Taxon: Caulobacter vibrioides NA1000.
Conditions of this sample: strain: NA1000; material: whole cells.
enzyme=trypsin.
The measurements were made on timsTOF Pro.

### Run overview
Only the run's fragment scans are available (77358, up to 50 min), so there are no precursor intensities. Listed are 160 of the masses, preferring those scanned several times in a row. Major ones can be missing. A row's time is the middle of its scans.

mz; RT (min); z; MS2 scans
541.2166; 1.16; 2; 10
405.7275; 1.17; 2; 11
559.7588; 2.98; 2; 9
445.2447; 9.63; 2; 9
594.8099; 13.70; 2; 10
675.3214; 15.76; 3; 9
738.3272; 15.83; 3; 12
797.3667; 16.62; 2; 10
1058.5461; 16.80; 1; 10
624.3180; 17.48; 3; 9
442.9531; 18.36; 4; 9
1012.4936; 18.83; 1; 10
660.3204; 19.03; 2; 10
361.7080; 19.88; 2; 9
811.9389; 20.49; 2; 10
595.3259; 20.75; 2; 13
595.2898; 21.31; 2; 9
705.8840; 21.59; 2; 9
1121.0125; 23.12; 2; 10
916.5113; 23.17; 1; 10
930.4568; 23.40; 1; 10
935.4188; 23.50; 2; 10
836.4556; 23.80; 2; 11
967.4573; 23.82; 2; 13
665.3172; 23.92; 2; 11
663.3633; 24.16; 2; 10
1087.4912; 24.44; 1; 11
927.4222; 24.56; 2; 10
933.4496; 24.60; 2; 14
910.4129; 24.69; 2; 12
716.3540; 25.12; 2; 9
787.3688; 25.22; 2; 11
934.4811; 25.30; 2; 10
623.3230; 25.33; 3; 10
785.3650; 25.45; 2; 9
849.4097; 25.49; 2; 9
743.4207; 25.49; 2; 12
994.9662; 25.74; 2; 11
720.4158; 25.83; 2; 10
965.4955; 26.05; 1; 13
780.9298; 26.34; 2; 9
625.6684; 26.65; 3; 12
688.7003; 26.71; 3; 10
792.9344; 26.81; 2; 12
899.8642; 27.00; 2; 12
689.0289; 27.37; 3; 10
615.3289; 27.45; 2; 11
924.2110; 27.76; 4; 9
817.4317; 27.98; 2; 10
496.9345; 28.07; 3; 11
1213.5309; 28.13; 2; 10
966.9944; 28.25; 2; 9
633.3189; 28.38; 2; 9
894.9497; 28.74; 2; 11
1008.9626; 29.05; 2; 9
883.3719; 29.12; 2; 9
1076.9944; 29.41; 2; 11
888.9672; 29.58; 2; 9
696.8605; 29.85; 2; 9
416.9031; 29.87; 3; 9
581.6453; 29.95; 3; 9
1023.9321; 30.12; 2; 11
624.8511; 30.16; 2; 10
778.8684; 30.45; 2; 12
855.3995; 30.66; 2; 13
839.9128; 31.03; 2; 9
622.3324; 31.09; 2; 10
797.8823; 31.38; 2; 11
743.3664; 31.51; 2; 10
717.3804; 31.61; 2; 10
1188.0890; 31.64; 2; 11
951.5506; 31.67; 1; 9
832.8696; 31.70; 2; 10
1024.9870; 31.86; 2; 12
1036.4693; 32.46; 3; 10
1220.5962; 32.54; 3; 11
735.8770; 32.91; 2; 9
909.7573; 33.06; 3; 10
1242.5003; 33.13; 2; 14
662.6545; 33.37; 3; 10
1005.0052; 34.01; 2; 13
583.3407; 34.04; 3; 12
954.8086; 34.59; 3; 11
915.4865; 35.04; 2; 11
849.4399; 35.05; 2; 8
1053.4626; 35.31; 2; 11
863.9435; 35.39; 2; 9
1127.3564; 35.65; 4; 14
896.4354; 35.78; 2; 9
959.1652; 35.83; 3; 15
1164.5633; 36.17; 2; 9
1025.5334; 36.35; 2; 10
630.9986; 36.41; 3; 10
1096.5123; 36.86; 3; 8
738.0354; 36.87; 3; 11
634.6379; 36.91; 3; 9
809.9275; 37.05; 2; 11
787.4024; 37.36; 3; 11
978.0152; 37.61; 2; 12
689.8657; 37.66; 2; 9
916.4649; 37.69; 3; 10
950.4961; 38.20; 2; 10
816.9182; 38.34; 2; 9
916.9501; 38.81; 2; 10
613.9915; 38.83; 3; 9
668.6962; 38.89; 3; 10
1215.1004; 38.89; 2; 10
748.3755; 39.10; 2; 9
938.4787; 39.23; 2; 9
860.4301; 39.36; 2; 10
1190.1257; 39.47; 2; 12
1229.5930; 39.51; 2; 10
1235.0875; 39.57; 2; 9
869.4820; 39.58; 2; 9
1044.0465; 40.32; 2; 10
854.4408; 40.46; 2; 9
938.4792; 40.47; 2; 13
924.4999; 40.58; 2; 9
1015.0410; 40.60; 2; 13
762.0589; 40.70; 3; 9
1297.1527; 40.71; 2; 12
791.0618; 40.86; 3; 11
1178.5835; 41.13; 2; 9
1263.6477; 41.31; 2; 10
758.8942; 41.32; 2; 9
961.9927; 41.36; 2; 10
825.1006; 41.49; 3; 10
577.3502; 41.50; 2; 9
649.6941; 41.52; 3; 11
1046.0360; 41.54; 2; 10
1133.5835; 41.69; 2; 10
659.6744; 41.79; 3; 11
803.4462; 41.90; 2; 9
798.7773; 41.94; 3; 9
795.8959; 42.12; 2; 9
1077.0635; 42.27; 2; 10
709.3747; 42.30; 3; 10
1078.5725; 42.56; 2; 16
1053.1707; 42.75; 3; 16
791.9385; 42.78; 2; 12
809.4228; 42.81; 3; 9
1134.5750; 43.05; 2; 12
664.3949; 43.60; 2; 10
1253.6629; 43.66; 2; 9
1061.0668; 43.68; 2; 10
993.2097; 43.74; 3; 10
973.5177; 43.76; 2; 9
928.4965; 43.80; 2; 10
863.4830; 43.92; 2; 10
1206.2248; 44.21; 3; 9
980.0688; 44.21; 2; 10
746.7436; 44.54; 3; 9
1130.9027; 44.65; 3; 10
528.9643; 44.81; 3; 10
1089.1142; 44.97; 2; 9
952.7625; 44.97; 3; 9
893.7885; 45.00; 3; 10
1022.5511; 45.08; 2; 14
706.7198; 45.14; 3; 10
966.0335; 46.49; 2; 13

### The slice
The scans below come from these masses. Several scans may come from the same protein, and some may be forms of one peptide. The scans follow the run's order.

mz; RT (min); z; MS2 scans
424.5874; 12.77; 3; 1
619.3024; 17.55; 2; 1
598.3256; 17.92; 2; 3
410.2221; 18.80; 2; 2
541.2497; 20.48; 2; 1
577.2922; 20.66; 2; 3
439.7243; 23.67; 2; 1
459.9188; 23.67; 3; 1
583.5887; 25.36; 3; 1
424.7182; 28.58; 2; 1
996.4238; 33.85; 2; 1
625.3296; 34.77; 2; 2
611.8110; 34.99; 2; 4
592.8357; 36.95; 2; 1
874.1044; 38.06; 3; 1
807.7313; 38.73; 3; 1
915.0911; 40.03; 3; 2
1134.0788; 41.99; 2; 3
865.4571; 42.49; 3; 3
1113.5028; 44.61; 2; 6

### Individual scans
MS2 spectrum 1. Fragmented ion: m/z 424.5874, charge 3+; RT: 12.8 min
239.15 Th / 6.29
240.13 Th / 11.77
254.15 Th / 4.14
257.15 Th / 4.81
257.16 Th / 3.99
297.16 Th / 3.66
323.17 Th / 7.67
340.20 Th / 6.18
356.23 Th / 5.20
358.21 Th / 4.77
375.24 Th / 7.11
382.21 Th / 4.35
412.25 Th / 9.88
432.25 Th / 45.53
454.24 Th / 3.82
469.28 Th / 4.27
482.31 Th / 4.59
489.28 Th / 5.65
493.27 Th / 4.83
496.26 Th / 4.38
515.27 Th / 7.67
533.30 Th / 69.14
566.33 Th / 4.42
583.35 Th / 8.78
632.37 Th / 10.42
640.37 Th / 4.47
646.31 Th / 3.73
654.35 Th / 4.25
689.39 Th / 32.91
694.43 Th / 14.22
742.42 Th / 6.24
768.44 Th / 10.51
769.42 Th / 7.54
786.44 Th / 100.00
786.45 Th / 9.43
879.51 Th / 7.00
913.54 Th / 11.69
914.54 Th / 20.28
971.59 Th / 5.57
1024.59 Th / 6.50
Call: KTQKPGVTGTVR
Posterior probability: 98%
Lower-ranked matches: nothing close
Matched peaks: 375.24: y_3, 432.25: y_4, 533.30: y_5, 632.37: y_6, 689.39: y_7, 786.44: y_8, 914.54: y_9, 358.21: b_3, 583.35: b_5, 640.37: b_6, 257.16: y_2-NH3, 768.44: y_8-H2O, 769.42: y_8-NH3, 1024.59: y_10-H2O, 340.20: b_3-H2O, 469.28: b_4-NH3, 566.33: b_5-NH3, 879.51: b_9-H2O, 254.15: PGV internal

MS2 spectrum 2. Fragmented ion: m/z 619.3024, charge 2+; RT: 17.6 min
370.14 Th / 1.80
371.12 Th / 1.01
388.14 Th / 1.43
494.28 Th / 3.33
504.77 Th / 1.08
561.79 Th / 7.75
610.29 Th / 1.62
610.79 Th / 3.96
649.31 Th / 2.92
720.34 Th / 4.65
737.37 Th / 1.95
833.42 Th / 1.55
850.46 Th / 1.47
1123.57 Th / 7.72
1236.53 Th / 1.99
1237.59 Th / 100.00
Call: DNSAIAGDYRR
Posterior probability: 99%
Lower-ranked matches: nothing close
Matched peaks: 494.28: y_3, 737.37: y_6, 850.46: y_7, 504.77: y_9++, 561.79: y_10++, 388.14: b_4, 649.31: y_5-NH3, 720.34: y_6-NH3, 833.42: y_7-NH3, 370.14: b_4-H2O, 371.12: b_4-NH3, 610.29: p-H2O++, 610.79: p-NH3++, 1237.59: p

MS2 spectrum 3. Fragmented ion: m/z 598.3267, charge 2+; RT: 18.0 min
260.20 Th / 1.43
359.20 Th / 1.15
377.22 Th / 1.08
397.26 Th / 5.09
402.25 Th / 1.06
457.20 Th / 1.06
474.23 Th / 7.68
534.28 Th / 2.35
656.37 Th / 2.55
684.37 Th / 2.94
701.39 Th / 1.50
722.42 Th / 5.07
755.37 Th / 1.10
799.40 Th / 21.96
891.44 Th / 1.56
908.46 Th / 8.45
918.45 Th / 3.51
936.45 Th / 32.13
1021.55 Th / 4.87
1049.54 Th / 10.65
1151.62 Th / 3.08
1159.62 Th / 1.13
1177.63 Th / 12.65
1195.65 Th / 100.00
Call: TTRDPIDHIK
Posterior probability: 99%
Lower-ranked matches: nothing close
Matched peaks: 260.20: y_2, 397.26: y_3, 722.42: y_6, 359.20: b_3, 474.23: b_4, 684.37: b_6, 799.40: b_7, 936.45: b_8, 1049.54: b_9, 457.20: b_4-NH3, 918.45: b_8-H2O, 656.37: a_6, 908.46: a_8, 1021.55: a_9, 1195.65: p

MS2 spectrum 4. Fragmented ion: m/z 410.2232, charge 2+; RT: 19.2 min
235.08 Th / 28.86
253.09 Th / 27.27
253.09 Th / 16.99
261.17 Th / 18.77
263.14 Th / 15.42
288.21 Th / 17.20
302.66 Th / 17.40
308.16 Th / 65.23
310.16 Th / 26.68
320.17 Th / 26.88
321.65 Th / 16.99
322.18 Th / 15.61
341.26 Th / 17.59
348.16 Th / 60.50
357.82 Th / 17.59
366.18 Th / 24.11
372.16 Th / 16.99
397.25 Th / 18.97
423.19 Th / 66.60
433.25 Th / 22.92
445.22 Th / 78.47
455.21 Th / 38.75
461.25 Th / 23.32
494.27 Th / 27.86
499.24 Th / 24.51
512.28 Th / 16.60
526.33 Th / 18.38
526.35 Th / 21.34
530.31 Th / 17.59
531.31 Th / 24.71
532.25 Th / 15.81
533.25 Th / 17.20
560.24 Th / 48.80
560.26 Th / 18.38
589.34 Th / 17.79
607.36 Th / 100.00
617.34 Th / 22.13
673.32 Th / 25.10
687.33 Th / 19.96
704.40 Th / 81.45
Relative to scan 3, this peptide measures about 376.21 Da lighter. The peaks in common include that scan's y_3. Shifted by that mass: that scan's b_7 to 423.19 (b_4 here), b_8 to 560.24 (b_5 here), b_9 to 673.32 (b_6 here).
Call: DPID[Dehydrated]HIK
Posterior probability: 85%
Lower-ranked matches: nothing close
Matched peaks: 397.25: y_3, 494.27: y_4, 607.36: y_5, 704.40: y_6, 423.19: b_4, 560.24: b_5, 673.32: b_6, 589.34: y_5-H2O, 308.16: b_3-H2O, 532.25: a_5, 348.16: ID[Dehydrated]H internal, 445.22: PID[Dehydrated]H internal, 461.25: ID[Dehydrated]HI internal

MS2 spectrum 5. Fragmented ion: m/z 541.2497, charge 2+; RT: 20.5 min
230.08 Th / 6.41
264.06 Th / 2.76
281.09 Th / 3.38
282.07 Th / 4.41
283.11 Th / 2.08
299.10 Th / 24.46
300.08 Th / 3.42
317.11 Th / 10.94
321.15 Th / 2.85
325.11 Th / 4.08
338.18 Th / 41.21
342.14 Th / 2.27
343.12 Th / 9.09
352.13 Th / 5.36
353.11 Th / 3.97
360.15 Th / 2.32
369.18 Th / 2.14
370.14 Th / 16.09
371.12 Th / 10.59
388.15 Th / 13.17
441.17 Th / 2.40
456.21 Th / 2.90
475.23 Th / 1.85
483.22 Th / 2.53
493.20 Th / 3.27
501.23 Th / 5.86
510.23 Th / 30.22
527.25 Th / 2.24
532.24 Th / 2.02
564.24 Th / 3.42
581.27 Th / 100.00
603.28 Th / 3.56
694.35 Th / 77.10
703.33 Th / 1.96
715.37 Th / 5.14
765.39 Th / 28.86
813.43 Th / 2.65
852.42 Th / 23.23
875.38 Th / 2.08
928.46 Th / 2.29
Compared with scan 2, this peptide measures about 156.11 Da lighter. Recurring here: scan 2's b_4. Moved by the same mass: that scan's y_3 to 338.18 (y_2 here), y_6 to 581.27 (y_5 here), y_7 to 694.35 (y_6 here).
Call: DNSAIAGDYR
Posterior probability: 99%
Lower-ranked matches: nothing close
Matched peaks: 338.18: y_2, 510.23: y_4, 581.27: y_5, 694.35: y_6, 765.39: y_7, 852.42: y_8, 230.08: b_2, 317.11: b_3, 388.15: b_4, 501.23: b_5, 321.15: y_2-NH3, 493.20: y_4-NH3, 564.24: y_5-NH3, 299.10: b_3-H2O, 300.08: b_3-NH3, 370.14: b_4-H2O, 371.12: b_4-NH3, 483.22: b_5-H2O, 360.15: a_4, 532.24: p-H2O++

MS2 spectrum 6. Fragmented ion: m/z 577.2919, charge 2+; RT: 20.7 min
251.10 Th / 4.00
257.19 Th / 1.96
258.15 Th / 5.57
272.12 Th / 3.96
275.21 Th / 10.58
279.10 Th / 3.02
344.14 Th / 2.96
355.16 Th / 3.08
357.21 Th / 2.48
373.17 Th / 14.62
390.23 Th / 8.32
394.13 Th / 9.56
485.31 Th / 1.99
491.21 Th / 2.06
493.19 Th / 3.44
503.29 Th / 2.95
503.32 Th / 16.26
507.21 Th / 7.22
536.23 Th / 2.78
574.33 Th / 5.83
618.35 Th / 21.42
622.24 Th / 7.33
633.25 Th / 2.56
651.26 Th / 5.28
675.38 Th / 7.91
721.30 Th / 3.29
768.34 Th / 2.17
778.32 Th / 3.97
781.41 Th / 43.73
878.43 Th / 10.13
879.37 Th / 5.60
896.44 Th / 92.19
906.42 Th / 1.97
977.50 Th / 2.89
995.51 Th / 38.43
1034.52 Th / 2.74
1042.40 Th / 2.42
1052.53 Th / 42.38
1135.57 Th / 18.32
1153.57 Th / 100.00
Call: TGVDYDLDKK
Posterior probability: 99%
Lower-ranked matches: nothing close
Matched peaks: 275.21: y_2, 390.23: y_3, 503.32: y_4, 618.35: y_5, 781.41: y_6, 896.44: y_7, 995.51: y_8, 1052.53: y_9, 258.15: b_3, 373.17: b_4, 536.23: b_5, 651.26: b_6, 879.37: b_8, 485.31: y_4-H2O, 878.43: y_7-H2O, 977.50: y_8-H2O, 1034.52: y_9-H2O, 355.16: b_4-H2O, 633.25: b_6-H2O, 1153.57: p, 251.10: DY-CO internal, 272.12: GVD internal, 279.10: DY internal, 344.14: DLD internal, 357.21: LDK internal, 394.13: DYD internal, 493.19: VDYD internal, 507.21: DYDL internal

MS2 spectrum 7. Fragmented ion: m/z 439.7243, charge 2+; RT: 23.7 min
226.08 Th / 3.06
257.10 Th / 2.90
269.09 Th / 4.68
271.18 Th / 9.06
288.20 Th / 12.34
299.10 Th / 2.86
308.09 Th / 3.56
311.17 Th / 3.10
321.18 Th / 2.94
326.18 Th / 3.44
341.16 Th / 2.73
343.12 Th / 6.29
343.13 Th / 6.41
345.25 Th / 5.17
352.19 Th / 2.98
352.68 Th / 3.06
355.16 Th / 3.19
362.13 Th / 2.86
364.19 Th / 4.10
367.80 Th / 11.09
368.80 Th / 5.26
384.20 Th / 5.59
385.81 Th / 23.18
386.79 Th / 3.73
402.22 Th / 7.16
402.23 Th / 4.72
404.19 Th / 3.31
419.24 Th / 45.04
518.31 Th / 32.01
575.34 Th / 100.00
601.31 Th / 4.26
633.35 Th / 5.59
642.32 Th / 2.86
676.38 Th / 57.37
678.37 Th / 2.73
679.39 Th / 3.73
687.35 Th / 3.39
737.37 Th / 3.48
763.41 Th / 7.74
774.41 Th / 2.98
Call: DSTGVMIR
Posterior probability: 99%
Lower-ranked matches: nothing close
Matched peaks: 288.20: y_2, 419.24: y_3, 518.31: y_4, 575.34: y_5, 676.38: y_6, 763.41: y_7, 271.18: y_2-NH3, 402.22: y_3-NH3, 343.12: b_4-H2O

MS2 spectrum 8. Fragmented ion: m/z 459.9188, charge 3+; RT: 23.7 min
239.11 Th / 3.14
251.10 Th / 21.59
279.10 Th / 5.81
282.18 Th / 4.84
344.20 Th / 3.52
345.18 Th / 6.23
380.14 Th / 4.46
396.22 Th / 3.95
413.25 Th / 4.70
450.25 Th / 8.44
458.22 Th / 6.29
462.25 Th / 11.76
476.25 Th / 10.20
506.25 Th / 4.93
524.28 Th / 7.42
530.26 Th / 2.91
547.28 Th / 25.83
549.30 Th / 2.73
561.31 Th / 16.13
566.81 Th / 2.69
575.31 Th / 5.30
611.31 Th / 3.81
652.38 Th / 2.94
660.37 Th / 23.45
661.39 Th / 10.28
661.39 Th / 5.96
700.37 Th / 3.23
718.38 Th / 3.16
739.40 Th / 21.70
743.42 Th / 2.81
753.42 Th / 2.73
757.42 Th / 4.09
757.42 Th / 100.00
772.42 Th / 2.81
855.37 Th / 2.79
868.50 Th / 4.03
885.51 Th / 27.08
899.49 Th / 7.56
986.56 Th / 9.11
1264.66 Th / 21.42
Call: LDYTKPLANQSK
Posterior probability: 99%
Lower-ranked matches: nothing close
Matched peaks: 476.25: y_4, 547.28: y_5, 660.37: y_6, 757.42: y_7, 885.51: y_8, 986.56: y_9, 575.31: y_10++, 1264.66: y_11, 718.38: b_6, 344.20: y_3-H2O, 345.18: y_3-NH3, 530.26: y_5-NH3, 739.40: y_7-H2O, 868.50: y_8-NH3, 566.81: y_10-NH3++, 700.37: b_6-H2O, 251.10: DY-CO internal, 279.10: DY internal, 282.18: PLA internal, 380.14: DYT internal, 396.22: PLAN internal, 524.28: PLANQ internal

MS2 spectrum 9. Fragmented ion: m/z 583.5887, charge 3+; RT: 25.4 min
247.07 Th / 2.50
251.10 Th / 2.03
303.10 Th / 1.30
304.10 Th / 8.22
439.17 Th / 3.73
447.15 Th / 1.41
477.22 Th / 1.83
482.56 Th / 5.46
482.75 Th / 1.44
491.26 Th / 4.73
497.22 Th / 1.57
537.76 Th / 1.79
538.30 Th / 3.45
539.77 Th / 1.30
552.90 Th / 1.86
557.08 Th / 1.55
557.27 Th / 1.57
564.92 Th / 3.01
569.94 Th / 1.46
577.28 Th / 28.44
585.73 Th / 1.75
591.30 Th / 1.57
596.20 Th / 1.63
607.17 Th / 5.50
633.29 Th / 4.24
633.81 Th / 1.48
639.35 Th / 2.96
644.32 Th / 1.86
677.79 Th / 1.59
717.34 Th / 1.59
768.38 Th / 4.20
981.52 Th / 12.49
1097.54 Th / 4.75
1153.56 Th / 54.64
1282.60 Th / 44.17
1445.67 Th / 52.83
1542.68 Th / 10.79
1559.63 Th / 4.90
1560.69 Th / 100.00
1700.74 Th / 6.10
Call: GMDYEGDGRETYLSR
Posterior probability: 99%
Lower-ranked matches: nothing close
Matched peaks: 538.30: y_4, 639.35: y_5, 768.38: y_6, 981.52: y_8, 491.26: y_8++, 1153.56: y_10, 577.28: y_10++, 1282.60: y_11, 1445.67: y_12, 482.56: y_12+++, 1560.69: y_13, 304.10: b_3, 596.20: b_5, 482.75: y_8-NH3++, 539.77: y_9-H2O++, 633.29: y_11-NH3++, 1542.68: y_13-H2O

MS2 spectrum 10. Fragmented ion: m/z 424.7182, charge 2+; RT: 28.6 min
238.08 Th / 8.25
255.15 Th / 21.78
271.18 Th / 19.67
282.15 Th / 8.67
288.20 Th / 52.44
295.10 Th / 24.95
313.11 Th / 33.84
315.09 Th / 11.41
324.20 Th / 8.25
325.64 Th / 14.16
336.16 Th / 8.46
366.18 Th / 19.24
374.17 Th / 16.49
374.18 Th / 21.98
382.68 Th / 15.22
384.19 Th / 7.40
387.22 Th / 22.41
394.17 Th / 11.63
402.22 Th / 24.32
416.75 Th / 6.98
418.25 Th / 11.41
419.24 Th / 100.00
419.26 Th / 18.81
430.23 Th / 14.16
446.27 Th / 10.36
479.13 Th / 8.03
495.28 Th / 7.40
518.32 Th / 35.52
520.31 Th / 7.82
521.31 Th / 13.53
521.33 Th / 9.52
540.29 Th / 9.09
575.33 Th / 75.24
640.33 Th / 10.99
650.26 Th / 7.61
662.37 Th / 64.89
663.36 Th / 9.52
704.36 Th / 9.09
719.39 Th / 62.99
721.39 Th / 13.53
Call: DSAGVMIR
Posterior probability: 90%
Lower-ranked matches: DASGVMIR 10%
Matched peaks (best match): 288.20: y_2, 419.24: y_3, 518.32: y_4, 575.33: y_5, 271.18: y_2-NH3, 402.22: y_3-NH3, 313.11: b_4-H2O

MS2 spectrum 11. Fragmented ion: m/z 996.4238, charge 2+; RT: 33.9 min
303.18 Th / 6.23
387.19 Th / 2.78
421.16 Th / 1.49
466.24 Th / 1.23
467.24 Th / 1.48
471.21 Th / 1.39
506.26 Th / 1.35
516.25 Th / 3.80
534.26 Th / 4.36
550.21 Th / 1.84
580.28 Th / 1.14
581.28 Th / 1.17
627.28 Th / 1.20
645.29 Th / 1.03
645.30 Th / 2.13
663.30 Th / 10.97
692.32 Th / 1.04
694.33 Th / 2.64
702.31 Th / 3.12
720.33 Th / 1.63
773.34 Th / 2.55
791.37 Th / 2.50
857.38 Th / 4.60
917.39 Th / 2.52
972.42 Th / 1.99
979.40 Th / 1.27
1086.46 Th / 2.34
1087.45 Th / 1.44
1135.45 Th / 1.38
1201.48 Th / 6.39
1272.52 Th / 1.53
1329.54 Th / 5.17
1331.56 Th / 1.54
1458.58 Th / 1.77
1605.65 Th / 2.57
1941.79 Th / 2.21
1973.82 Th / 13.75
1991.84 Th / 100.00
Call: TGLDFEGADNDYNNYGAR
Posterior probability: 99%
Lower-ranked matches: nothing close
Matched peaks: 303.18: y_3, 466.24: y_4, 580.28: y_5, 694.33: y_6, 857.38: y_7, 972.42: y_8, 1086.46: y_9, 1201.48: y_10, 1272.52: y_11, 1329.54: y_12, 1458.58: y_13, 1605.65: y_14, 917.39: y_16++, 387.19: b_4, 534.26: b_5, 663.30: b_6, 720.33: b_7, 791.37: b_8, 1135.45: b_11, 516.25: b_5-H2O, 645.29: b_6-H2O, 702.31: b_7-H2O, 773.34: b_8-H2O, 506.26: a_5, 692.32: a_7, 1991.84: p

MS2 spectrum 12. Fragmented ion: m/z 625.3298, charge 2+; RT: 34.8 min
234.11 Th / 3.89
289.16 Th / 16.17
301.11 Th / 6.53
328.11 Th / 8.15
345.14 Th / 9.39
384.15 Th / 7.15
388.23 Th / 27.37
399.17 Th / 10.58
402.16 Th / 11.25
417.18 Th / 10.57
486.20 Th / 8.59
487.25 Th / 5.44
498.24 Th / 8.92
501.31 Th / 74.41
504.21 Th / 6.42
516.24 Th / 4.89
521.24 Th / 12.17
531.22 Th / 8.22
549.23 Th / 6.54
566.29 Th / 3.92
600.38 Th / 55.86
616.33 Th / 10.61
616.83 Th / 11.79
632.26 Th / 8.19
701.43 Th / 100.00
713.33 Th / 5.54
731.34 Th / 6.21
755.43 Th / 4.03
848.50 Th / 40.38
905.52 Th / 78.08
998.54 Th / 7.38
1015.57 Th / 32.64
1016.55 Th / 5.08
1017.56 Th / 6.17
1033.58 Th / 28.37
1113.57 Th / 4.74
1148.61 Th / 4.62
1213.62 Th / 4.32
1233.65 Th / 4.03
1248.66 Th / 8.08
Call: TDQGFTVLVNR
Posterior probability: 99%
Lower-ranked matches: nothing close
Matched peaks: 289.16: y_2, 388.23: y_3, 501.31: y_4, 600.38: y_5, 701.43: y_6, 848.50: y_7, 905.52: y_8, 1033.58: y_9, 1148.61: y_10, 345.14: b_3, 402.16: b_4, 549.23: b_5, 1015.57: y_9-H2O, 1016.55: y_9-NH3, 566.29: y_10-NH3++, 384.15: b_4-H2O, 531.22: b_5-H2O, 632.26: b_6-H2O, 731.34: b_7-H2O, 521.24: a_5, 616.33: p-H2O++, 616.83: p-NH3++, 301.11: DQG internal, 1017.56: y_9-NH3 isotope

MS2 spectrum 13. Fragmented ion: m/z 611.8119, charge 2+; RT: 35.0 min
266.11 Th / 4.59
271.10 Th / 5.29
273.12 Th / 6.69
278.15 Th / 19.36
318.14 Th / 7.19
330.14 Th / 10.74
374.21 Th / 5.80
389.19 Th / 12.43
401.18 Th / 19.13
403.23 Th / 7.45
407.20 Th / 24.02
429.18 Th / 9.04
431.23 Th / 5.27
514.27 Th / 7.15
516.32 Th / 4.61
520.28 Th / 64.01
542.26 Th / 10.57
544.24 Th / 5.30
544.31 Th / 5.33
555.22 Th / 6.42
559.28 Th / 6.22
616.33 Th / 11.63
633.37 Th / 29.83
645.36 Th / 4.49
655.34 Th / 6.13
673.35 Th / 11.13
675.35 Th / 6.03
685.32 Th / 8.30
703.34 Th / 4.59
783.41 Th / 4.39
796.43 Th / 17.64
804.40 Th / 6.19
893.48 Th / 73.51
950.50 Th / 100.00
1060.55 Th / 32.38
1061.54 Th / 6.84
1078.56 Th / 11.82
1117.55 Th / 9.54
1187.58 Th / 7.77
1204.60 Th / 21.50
Call: SGQGPYILEMK
Posterior probability: 99%
Lower-ranked matches: nothing close
Matched peaks: 278.15: y_2, 407.20: y_3, 520.28: y_4, 633.37: y_5, 796.43: y_6, 893.48: y_7, 950.50: y_8, 1078.56: y_9, 273.12: b_3, 330.14: b_4, 703.34: b_7, 389.19: y_3-H2O, 616.33: y_5-NH3, 1060.55: y_9-H2O, 1061.54: y_9-NH3, 685.32: b_7-H2O, 675.35: a_7, 318.14: GPY internal, 374.21: PYI internal, 431.23: GPYI internal

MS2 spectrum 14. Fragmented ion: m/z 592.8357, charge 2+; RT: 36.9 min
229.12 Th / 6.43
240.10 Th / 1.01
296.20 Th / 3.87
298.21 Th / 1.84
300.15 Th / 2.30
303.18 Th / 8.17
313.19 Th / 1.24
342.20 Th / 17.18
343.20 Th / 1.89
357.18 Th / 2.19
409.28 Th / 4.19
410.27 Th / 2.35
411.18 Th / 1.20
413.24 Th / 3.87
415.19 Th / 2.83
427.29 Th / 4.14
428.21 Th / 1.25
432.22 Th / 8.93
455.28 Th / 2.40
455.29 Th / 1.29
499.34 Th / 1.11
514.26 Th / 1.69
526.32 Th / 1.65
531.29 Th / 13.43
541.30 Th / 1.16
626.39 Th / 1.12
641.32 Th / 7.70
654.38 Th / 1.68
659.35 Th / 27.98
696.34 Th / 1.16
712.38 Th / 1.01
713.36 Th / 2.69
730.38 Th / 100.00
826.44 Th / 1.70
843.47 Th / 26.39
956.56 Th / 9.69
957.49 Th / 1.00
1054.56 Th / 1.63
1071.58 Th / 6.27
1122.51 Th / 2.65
Call: LDLIAQVEQR
Posterior probability: 99%
Lower-ranked matches: nothing close
Matched peaks: 303.18: y_2, 432.22: y_3, 531.29: y_4, 659.35: y_5, 730.38: y_6, 843.47: y_7, 956.56: y_8, 1071.58: y_9, 229.12: b_2, 342.20: b_3, 455.28: b_4, 526.32: b_5, 654.38: b_6, 415.19: y_3-NH3, 514.26: y_4-NH3, 712.38: y_6-H2O, 713.36: y_6-NH3, 357.18: y_6-NH3++, 826.44: y_7-NH3, 1054.56: y_9-NH3, 427.29: a_4, 313.19: IAQ internal, 413.24: DLIA internal, 428.21: AQVE internal

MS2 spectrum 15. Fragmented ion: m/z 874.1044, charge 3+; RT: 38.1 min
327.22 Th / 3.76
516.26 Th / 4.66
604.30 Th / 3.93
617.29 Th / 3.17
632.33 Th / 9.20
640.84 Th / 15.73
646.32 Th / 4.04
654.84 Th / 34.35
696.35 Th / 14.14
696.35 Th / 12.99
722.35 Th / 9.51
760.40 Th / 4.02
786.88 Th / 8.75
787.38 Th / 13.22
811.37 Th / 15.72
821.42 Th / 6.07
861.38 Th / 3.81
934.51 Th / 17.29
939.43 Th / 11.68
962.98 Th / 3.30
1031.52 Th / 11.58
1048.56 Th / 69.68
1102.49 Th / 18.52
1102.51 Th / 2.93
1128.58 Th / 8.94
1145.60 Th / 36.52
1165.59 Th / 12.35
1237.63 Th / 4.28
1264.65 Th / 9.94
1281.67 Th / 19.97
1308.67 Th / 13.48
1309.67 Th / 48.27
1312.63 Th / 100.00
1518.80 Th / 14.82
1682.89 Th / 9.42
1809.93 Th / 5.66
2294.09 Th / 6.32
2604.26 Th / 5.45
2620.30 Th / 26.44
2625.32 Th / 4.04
Call: VARPGPQDLNPYPIYQDPYNFR
Posterior probability: 90%
Lower-ranked matches: nothing close
Matched peaks: 696.35: y_5, 811.37: y_6, 939.43: y_7, 1102.49: y_8, 1312.63: y_10, 786.88: y_12++, 2294.09: y_19, 327.22: b_3, 821.42: b_8, 934.51: b_9, 1048.56: b_10, 1145.60: b_11, 1308.67: b_12, 654.84: b_12++, 1518.80: b_14, 1809.93: b_16, 962.98: b_17++, 1031.52: b_10-NH3, 516.26: b_10-NH3++, 1128.58: b_11-NH3, 646.32: b_12-NH3++, 2620.30: p, 617.29: PIYQD internal, 787.38: y_12++ isotope

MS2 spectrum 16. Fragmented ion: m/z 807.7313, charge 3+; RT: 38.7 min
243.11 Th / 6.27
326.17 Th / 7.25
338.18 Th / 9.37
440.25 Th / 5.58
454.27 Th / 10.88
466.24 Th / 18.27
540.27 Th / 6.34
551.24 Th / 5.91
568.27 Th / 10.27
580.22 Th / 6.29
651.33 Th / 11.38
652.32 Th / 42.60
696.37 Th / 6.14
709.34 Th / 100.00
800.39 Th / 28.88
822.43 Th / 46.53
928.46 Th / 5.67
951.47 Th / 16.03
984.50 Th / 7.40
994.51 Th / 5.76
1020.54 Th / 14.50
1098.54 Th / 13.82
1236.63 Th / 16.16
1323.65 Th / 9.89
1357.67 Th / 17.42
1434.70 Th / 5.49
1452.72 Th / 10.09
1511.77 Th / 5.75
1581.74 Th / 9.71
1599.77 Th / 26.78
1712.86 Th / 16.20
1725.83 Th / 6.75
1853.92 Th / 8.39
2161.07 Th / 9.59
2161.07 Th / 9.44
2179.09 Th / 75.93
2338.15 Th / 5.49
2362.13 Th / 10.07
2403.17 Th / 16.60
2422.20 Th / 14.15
Call: AGNPDLKPQVTDSFELGWQYR
Posterior probability: 99%
Lower-ranked matches: nothing close
Matched peaks: 338.18: y_2, 466.24: y_3, 652.32: y_4, 709.34: y_5, 822.43: y_6, 951.47: y_7, 1098.54: y_8, 1725.83: y_14, 1853.92: y_15, 2179.09: y_18, 243.11: b_3, 568.27: b_6, 696.37: b_7, 1020.54: b_10, 1236.63: b_12, 1323.65: b_13, 1599.77: b_15, 800.39: b_15++, 1712.86: b_16, 2161.07: y_18-H2O, 551.24: b_6-NH3, 1452.72: b_14-H2O, 1581.74: b_15-H2O, 540.27: a_6, 454.27: PDLK internal

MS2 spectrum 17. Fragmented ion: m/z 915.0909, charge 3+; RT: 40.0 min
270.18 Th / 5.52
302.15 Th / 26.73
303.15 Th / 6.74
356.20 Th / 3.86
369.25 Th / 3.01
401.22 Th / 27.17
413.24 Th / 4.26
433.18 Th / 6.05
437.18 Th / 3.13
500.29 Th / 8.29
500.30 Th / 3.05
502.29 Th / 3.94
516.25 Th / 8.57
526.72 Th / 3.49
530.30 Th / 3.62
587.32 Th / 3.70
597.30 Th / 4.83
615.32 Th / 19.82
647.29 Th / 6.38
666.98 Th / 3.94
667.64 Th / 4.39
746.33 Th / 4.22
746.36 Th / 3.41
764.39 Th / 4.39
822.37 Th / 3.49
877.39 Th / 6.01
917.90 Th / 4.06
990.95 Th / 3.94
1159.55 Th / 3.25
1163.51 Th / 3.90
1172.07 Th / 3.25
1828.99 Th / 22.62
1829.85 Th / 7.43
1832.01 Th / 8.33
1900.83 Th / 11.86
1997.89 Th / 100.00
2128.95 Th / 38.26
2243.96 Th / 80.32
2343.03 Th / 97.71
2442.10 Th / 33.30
Call: AMVVVDMPFGSYEASHEEAYANAVR
Posterior probability: 90%
Lower-ranked matches: nothing close
Matched peaks: 1159.55: y_10, 877.39: y_16++, 1900.83: y_17, 1997.89: y_18, 2128.95: y_19, 2243.96: y_20, 2343.03: y_21, 2442.10: y_22, 302.15: b_3, 401.22: b_4, 500.29: b_5, 615.32: b_6, 746.36: b_7, 1163.51: y_21-NH3++, 597.30: b_6-H2O, 587.32: a_6, 413.24: VVVD internal

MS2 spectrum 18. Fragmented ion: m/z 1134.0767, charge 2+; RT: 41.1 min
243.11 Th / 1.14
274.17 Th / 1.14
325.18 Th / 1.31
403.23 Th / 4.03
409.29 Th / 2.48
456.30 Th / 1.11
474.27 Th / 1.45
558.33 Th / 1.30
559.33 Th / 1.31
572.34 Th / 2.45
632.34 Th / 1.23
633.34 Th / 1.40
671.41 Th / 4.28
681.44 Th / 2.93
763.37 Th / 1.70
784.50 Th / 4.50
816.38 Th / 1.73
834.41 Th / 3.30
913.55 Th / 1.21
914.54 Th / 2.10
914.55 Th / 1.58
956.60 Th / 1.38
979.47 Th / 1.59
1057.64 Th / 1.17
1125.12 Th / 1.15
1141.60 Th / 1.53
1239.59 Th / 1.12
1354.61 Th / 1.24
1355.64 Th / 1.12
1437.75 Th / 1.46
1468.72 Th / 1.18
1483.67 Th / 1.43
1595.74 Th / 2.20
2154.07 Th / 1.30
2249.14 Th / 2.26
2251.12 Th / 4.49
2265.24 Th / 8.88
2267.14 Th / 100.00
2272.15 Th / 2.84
Call: LPVVYVIEN[Deamidated]NQYAMGTAVER
Posterior probability: 85%
Lower-ranked matches: LPVVYVIENN[Deamidated]QYAMGTAVER 10%
Matched peaks (best match): 403.23: y_3, 474.27: y_4, 632.34: y_6, 763.37: y_7, 834.41: y_8, 1239.59: y_11, 1354.61: y_12, 1483.67: y_13, 979.47: y_17++, 2154.07: y_19, 409.29: b_4, 572.34: b_5, 671.41: b_6, 784.50: b_7, 913.55: b_8, 2267.14: p

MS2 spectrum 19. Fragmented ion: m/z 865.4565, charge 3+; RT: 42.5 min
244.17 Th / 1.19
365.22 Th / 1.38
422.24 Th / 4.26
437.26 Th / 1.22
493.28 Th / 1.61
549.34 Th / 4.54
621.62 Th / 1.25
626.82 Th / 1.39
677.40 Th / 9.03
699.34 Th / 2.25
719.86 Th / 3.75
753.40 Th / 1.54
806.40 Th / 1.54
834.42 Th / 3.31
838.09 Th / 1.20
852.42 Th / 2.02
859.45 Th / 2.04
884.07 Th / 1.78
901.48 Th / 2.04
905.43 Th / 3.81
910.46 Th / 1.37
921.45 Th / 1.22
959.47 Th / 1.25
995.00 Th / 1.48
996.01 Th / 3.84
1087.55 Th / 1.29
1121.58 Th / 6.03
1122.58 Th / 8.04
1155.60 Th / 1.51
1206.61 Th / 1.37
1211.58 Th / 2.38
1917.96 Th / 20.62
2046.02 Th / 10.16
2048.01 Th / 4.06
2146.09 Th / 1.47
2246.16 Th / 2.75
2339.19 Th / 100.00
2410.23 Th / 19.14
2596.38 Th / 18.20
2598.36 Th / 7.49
Call: LAAPPVGAPGPLDWPHLAPANDVYR
Posterior probability: 99%
Lower-ranked matches: nothing close
Matched peaks: 437.26: y_3, 834.42: y_7, 905.43: y_8, 1155.60: y_10, 626.82: y_11++, 719.86: y_12++, 1917.96: y_17, 959.47: y_17++, 995.00: y_18++, 2046.02: y_19, 1121.58: y_21++, 2339.19: y_22, 2410.23: y_23, 549.34: b_6, 677.40: b_8, 859.45: p-H2O+++

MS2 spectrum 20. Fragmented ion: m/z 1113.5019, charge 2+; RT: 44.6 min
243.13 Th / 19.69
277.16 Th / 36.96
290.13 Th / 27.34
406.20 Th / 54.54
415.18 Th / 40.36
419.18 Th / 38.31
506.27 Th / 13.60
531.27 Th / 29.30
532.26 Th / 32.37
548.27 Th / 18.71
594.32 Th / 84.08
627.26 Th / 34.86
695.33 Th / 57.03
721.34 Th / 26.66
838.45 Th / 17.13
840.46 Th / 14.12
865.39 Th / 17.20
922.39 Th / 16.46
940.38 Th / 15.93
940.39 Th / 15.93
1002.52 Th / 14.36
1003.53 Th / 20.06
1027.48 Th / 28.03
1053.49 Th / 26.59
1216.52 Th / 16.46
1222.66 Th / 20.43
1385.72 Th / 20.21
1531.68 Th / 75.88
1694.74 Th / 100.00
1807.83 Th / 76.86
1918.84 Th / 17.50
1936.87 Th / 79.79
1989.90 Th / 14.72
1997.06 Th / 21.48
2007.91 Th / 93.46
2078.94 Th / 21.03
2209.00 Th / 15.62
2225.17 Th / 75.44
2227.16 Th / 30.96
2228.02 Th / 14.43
Call: TSPEPDPSELYTDVYLEAAE
Posterior probability: 99%
Lower-ranked matches: nothing close
Matched peaks: 290.13: y_3, 419.18: y_4, 532.26: y_5, 695.33: y_6, 415.18: b_4, 627.26: b_6, 940.39: b_9, 1053.49: b_10, 1216.52: b_11, 1531.68: b_14, 1694.74: b_15, 1807.83: b_16, 1936.87: b_17, 2007.91: b_18, 2078.94: b_19, 922.39: b_9-H2O, 1918.84: b_17-H2O, 1989.90: b_18-H2O, 243.13: EL internal, 277.16: LY internal, 406.20: ELY internal

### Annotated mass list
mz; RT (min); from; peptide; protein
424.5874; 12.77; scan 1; KTQKPGVTGTVR; TonB-dependent receptor (A0A0H3C6P3)
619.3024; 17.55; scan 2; DNSAIAGDYRR; TonB-dependent receptor (A0A0H3C6P3)
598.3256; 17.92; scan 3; TTRDPIDHIK; pdhA
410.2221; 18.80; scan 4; DPID[Dehydrated]HIK; pdhA
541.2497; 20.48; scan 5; DNSAIAGDYR; TonB-dependent receptor (A0A0H3C6P3)
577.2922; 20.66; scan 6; TGVDYDLDKK; TonB-dependent receptor (A0A0H3C6P3)
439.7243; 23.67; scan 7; DSTGVMIR; TonB-dependent receptor (A0A0H3C6P3)
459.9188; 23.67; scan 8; LDYTKPLANQSK; TonB-dependent receptor (A0A0H3C6P3)
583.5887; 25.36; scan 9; GMDYEGDGRETYLSR; TonB-dependent receptor (A0A0H3C6P3)
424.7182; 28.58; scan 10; DSAGVMIR; a variant or close relative of TonB-dependent receptor (A0A0H3C6P3)
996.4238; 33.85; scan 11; TGLDFEGADNDYNNYGAR; TonB-dependent receptor (A0A0H3C6P3)
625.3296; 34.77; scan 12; TDQGFTVLVNR; SURF1-like protein (A0A0H3CAG2)
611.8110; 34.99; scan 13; SGQGPYILEMK; pdhA
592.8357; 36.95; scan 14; LDLIAQVEQR; SURF1-like protein (A0A0H3CAG2)
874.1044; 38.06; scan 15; VARPGPQDLNPYPIYQDPYNFR; TonB-dependent receptor (A0A0H3C6P3)
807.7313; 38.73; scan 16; AGNPDLKPQVTDSFELGWQYR; TonB-dependent receptor (A0A0H3C6P3)
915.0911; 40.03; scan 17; AMVVVDMPFGSYEASHEEAYANAVR; panB
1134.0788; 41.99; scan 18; LPVVYVIEN[Deamidated]NQYAMGTAVER (site uncertain); pdhA
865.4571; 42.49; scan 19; LAAPPVGAPGPLDWPHLAPANDVYR; SURF1-like protein (A0A0H3CAG2)
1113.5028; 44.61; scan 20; TSPEPDPSELYTDVYLEAAE; pdhA

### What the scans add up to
- Scans 1, 2, 5, 6, 7, 8, 9, 10, 11, 15 and 16: 11 peptides of TonB-dependent receptor (CCNA_00858, A0A0H3C6P3) or of its close relatives.
- Scans 3, 4, 13, 18 and 20: 5 peptides of Pyruvate dehydrogenase E1 component subunit alpha (pdhA, A0A0H3C8U6). These scans cover residues 185-204, 246-256, 282-291 and 324-343 of its 343 residues.
- Scans 12, 14 and 19: 3 peptides of SURF1-like protein (CCNA_01847, A0A0H3CAG2). These scans cover residues 38-72 and 106-116 of its 245 residues.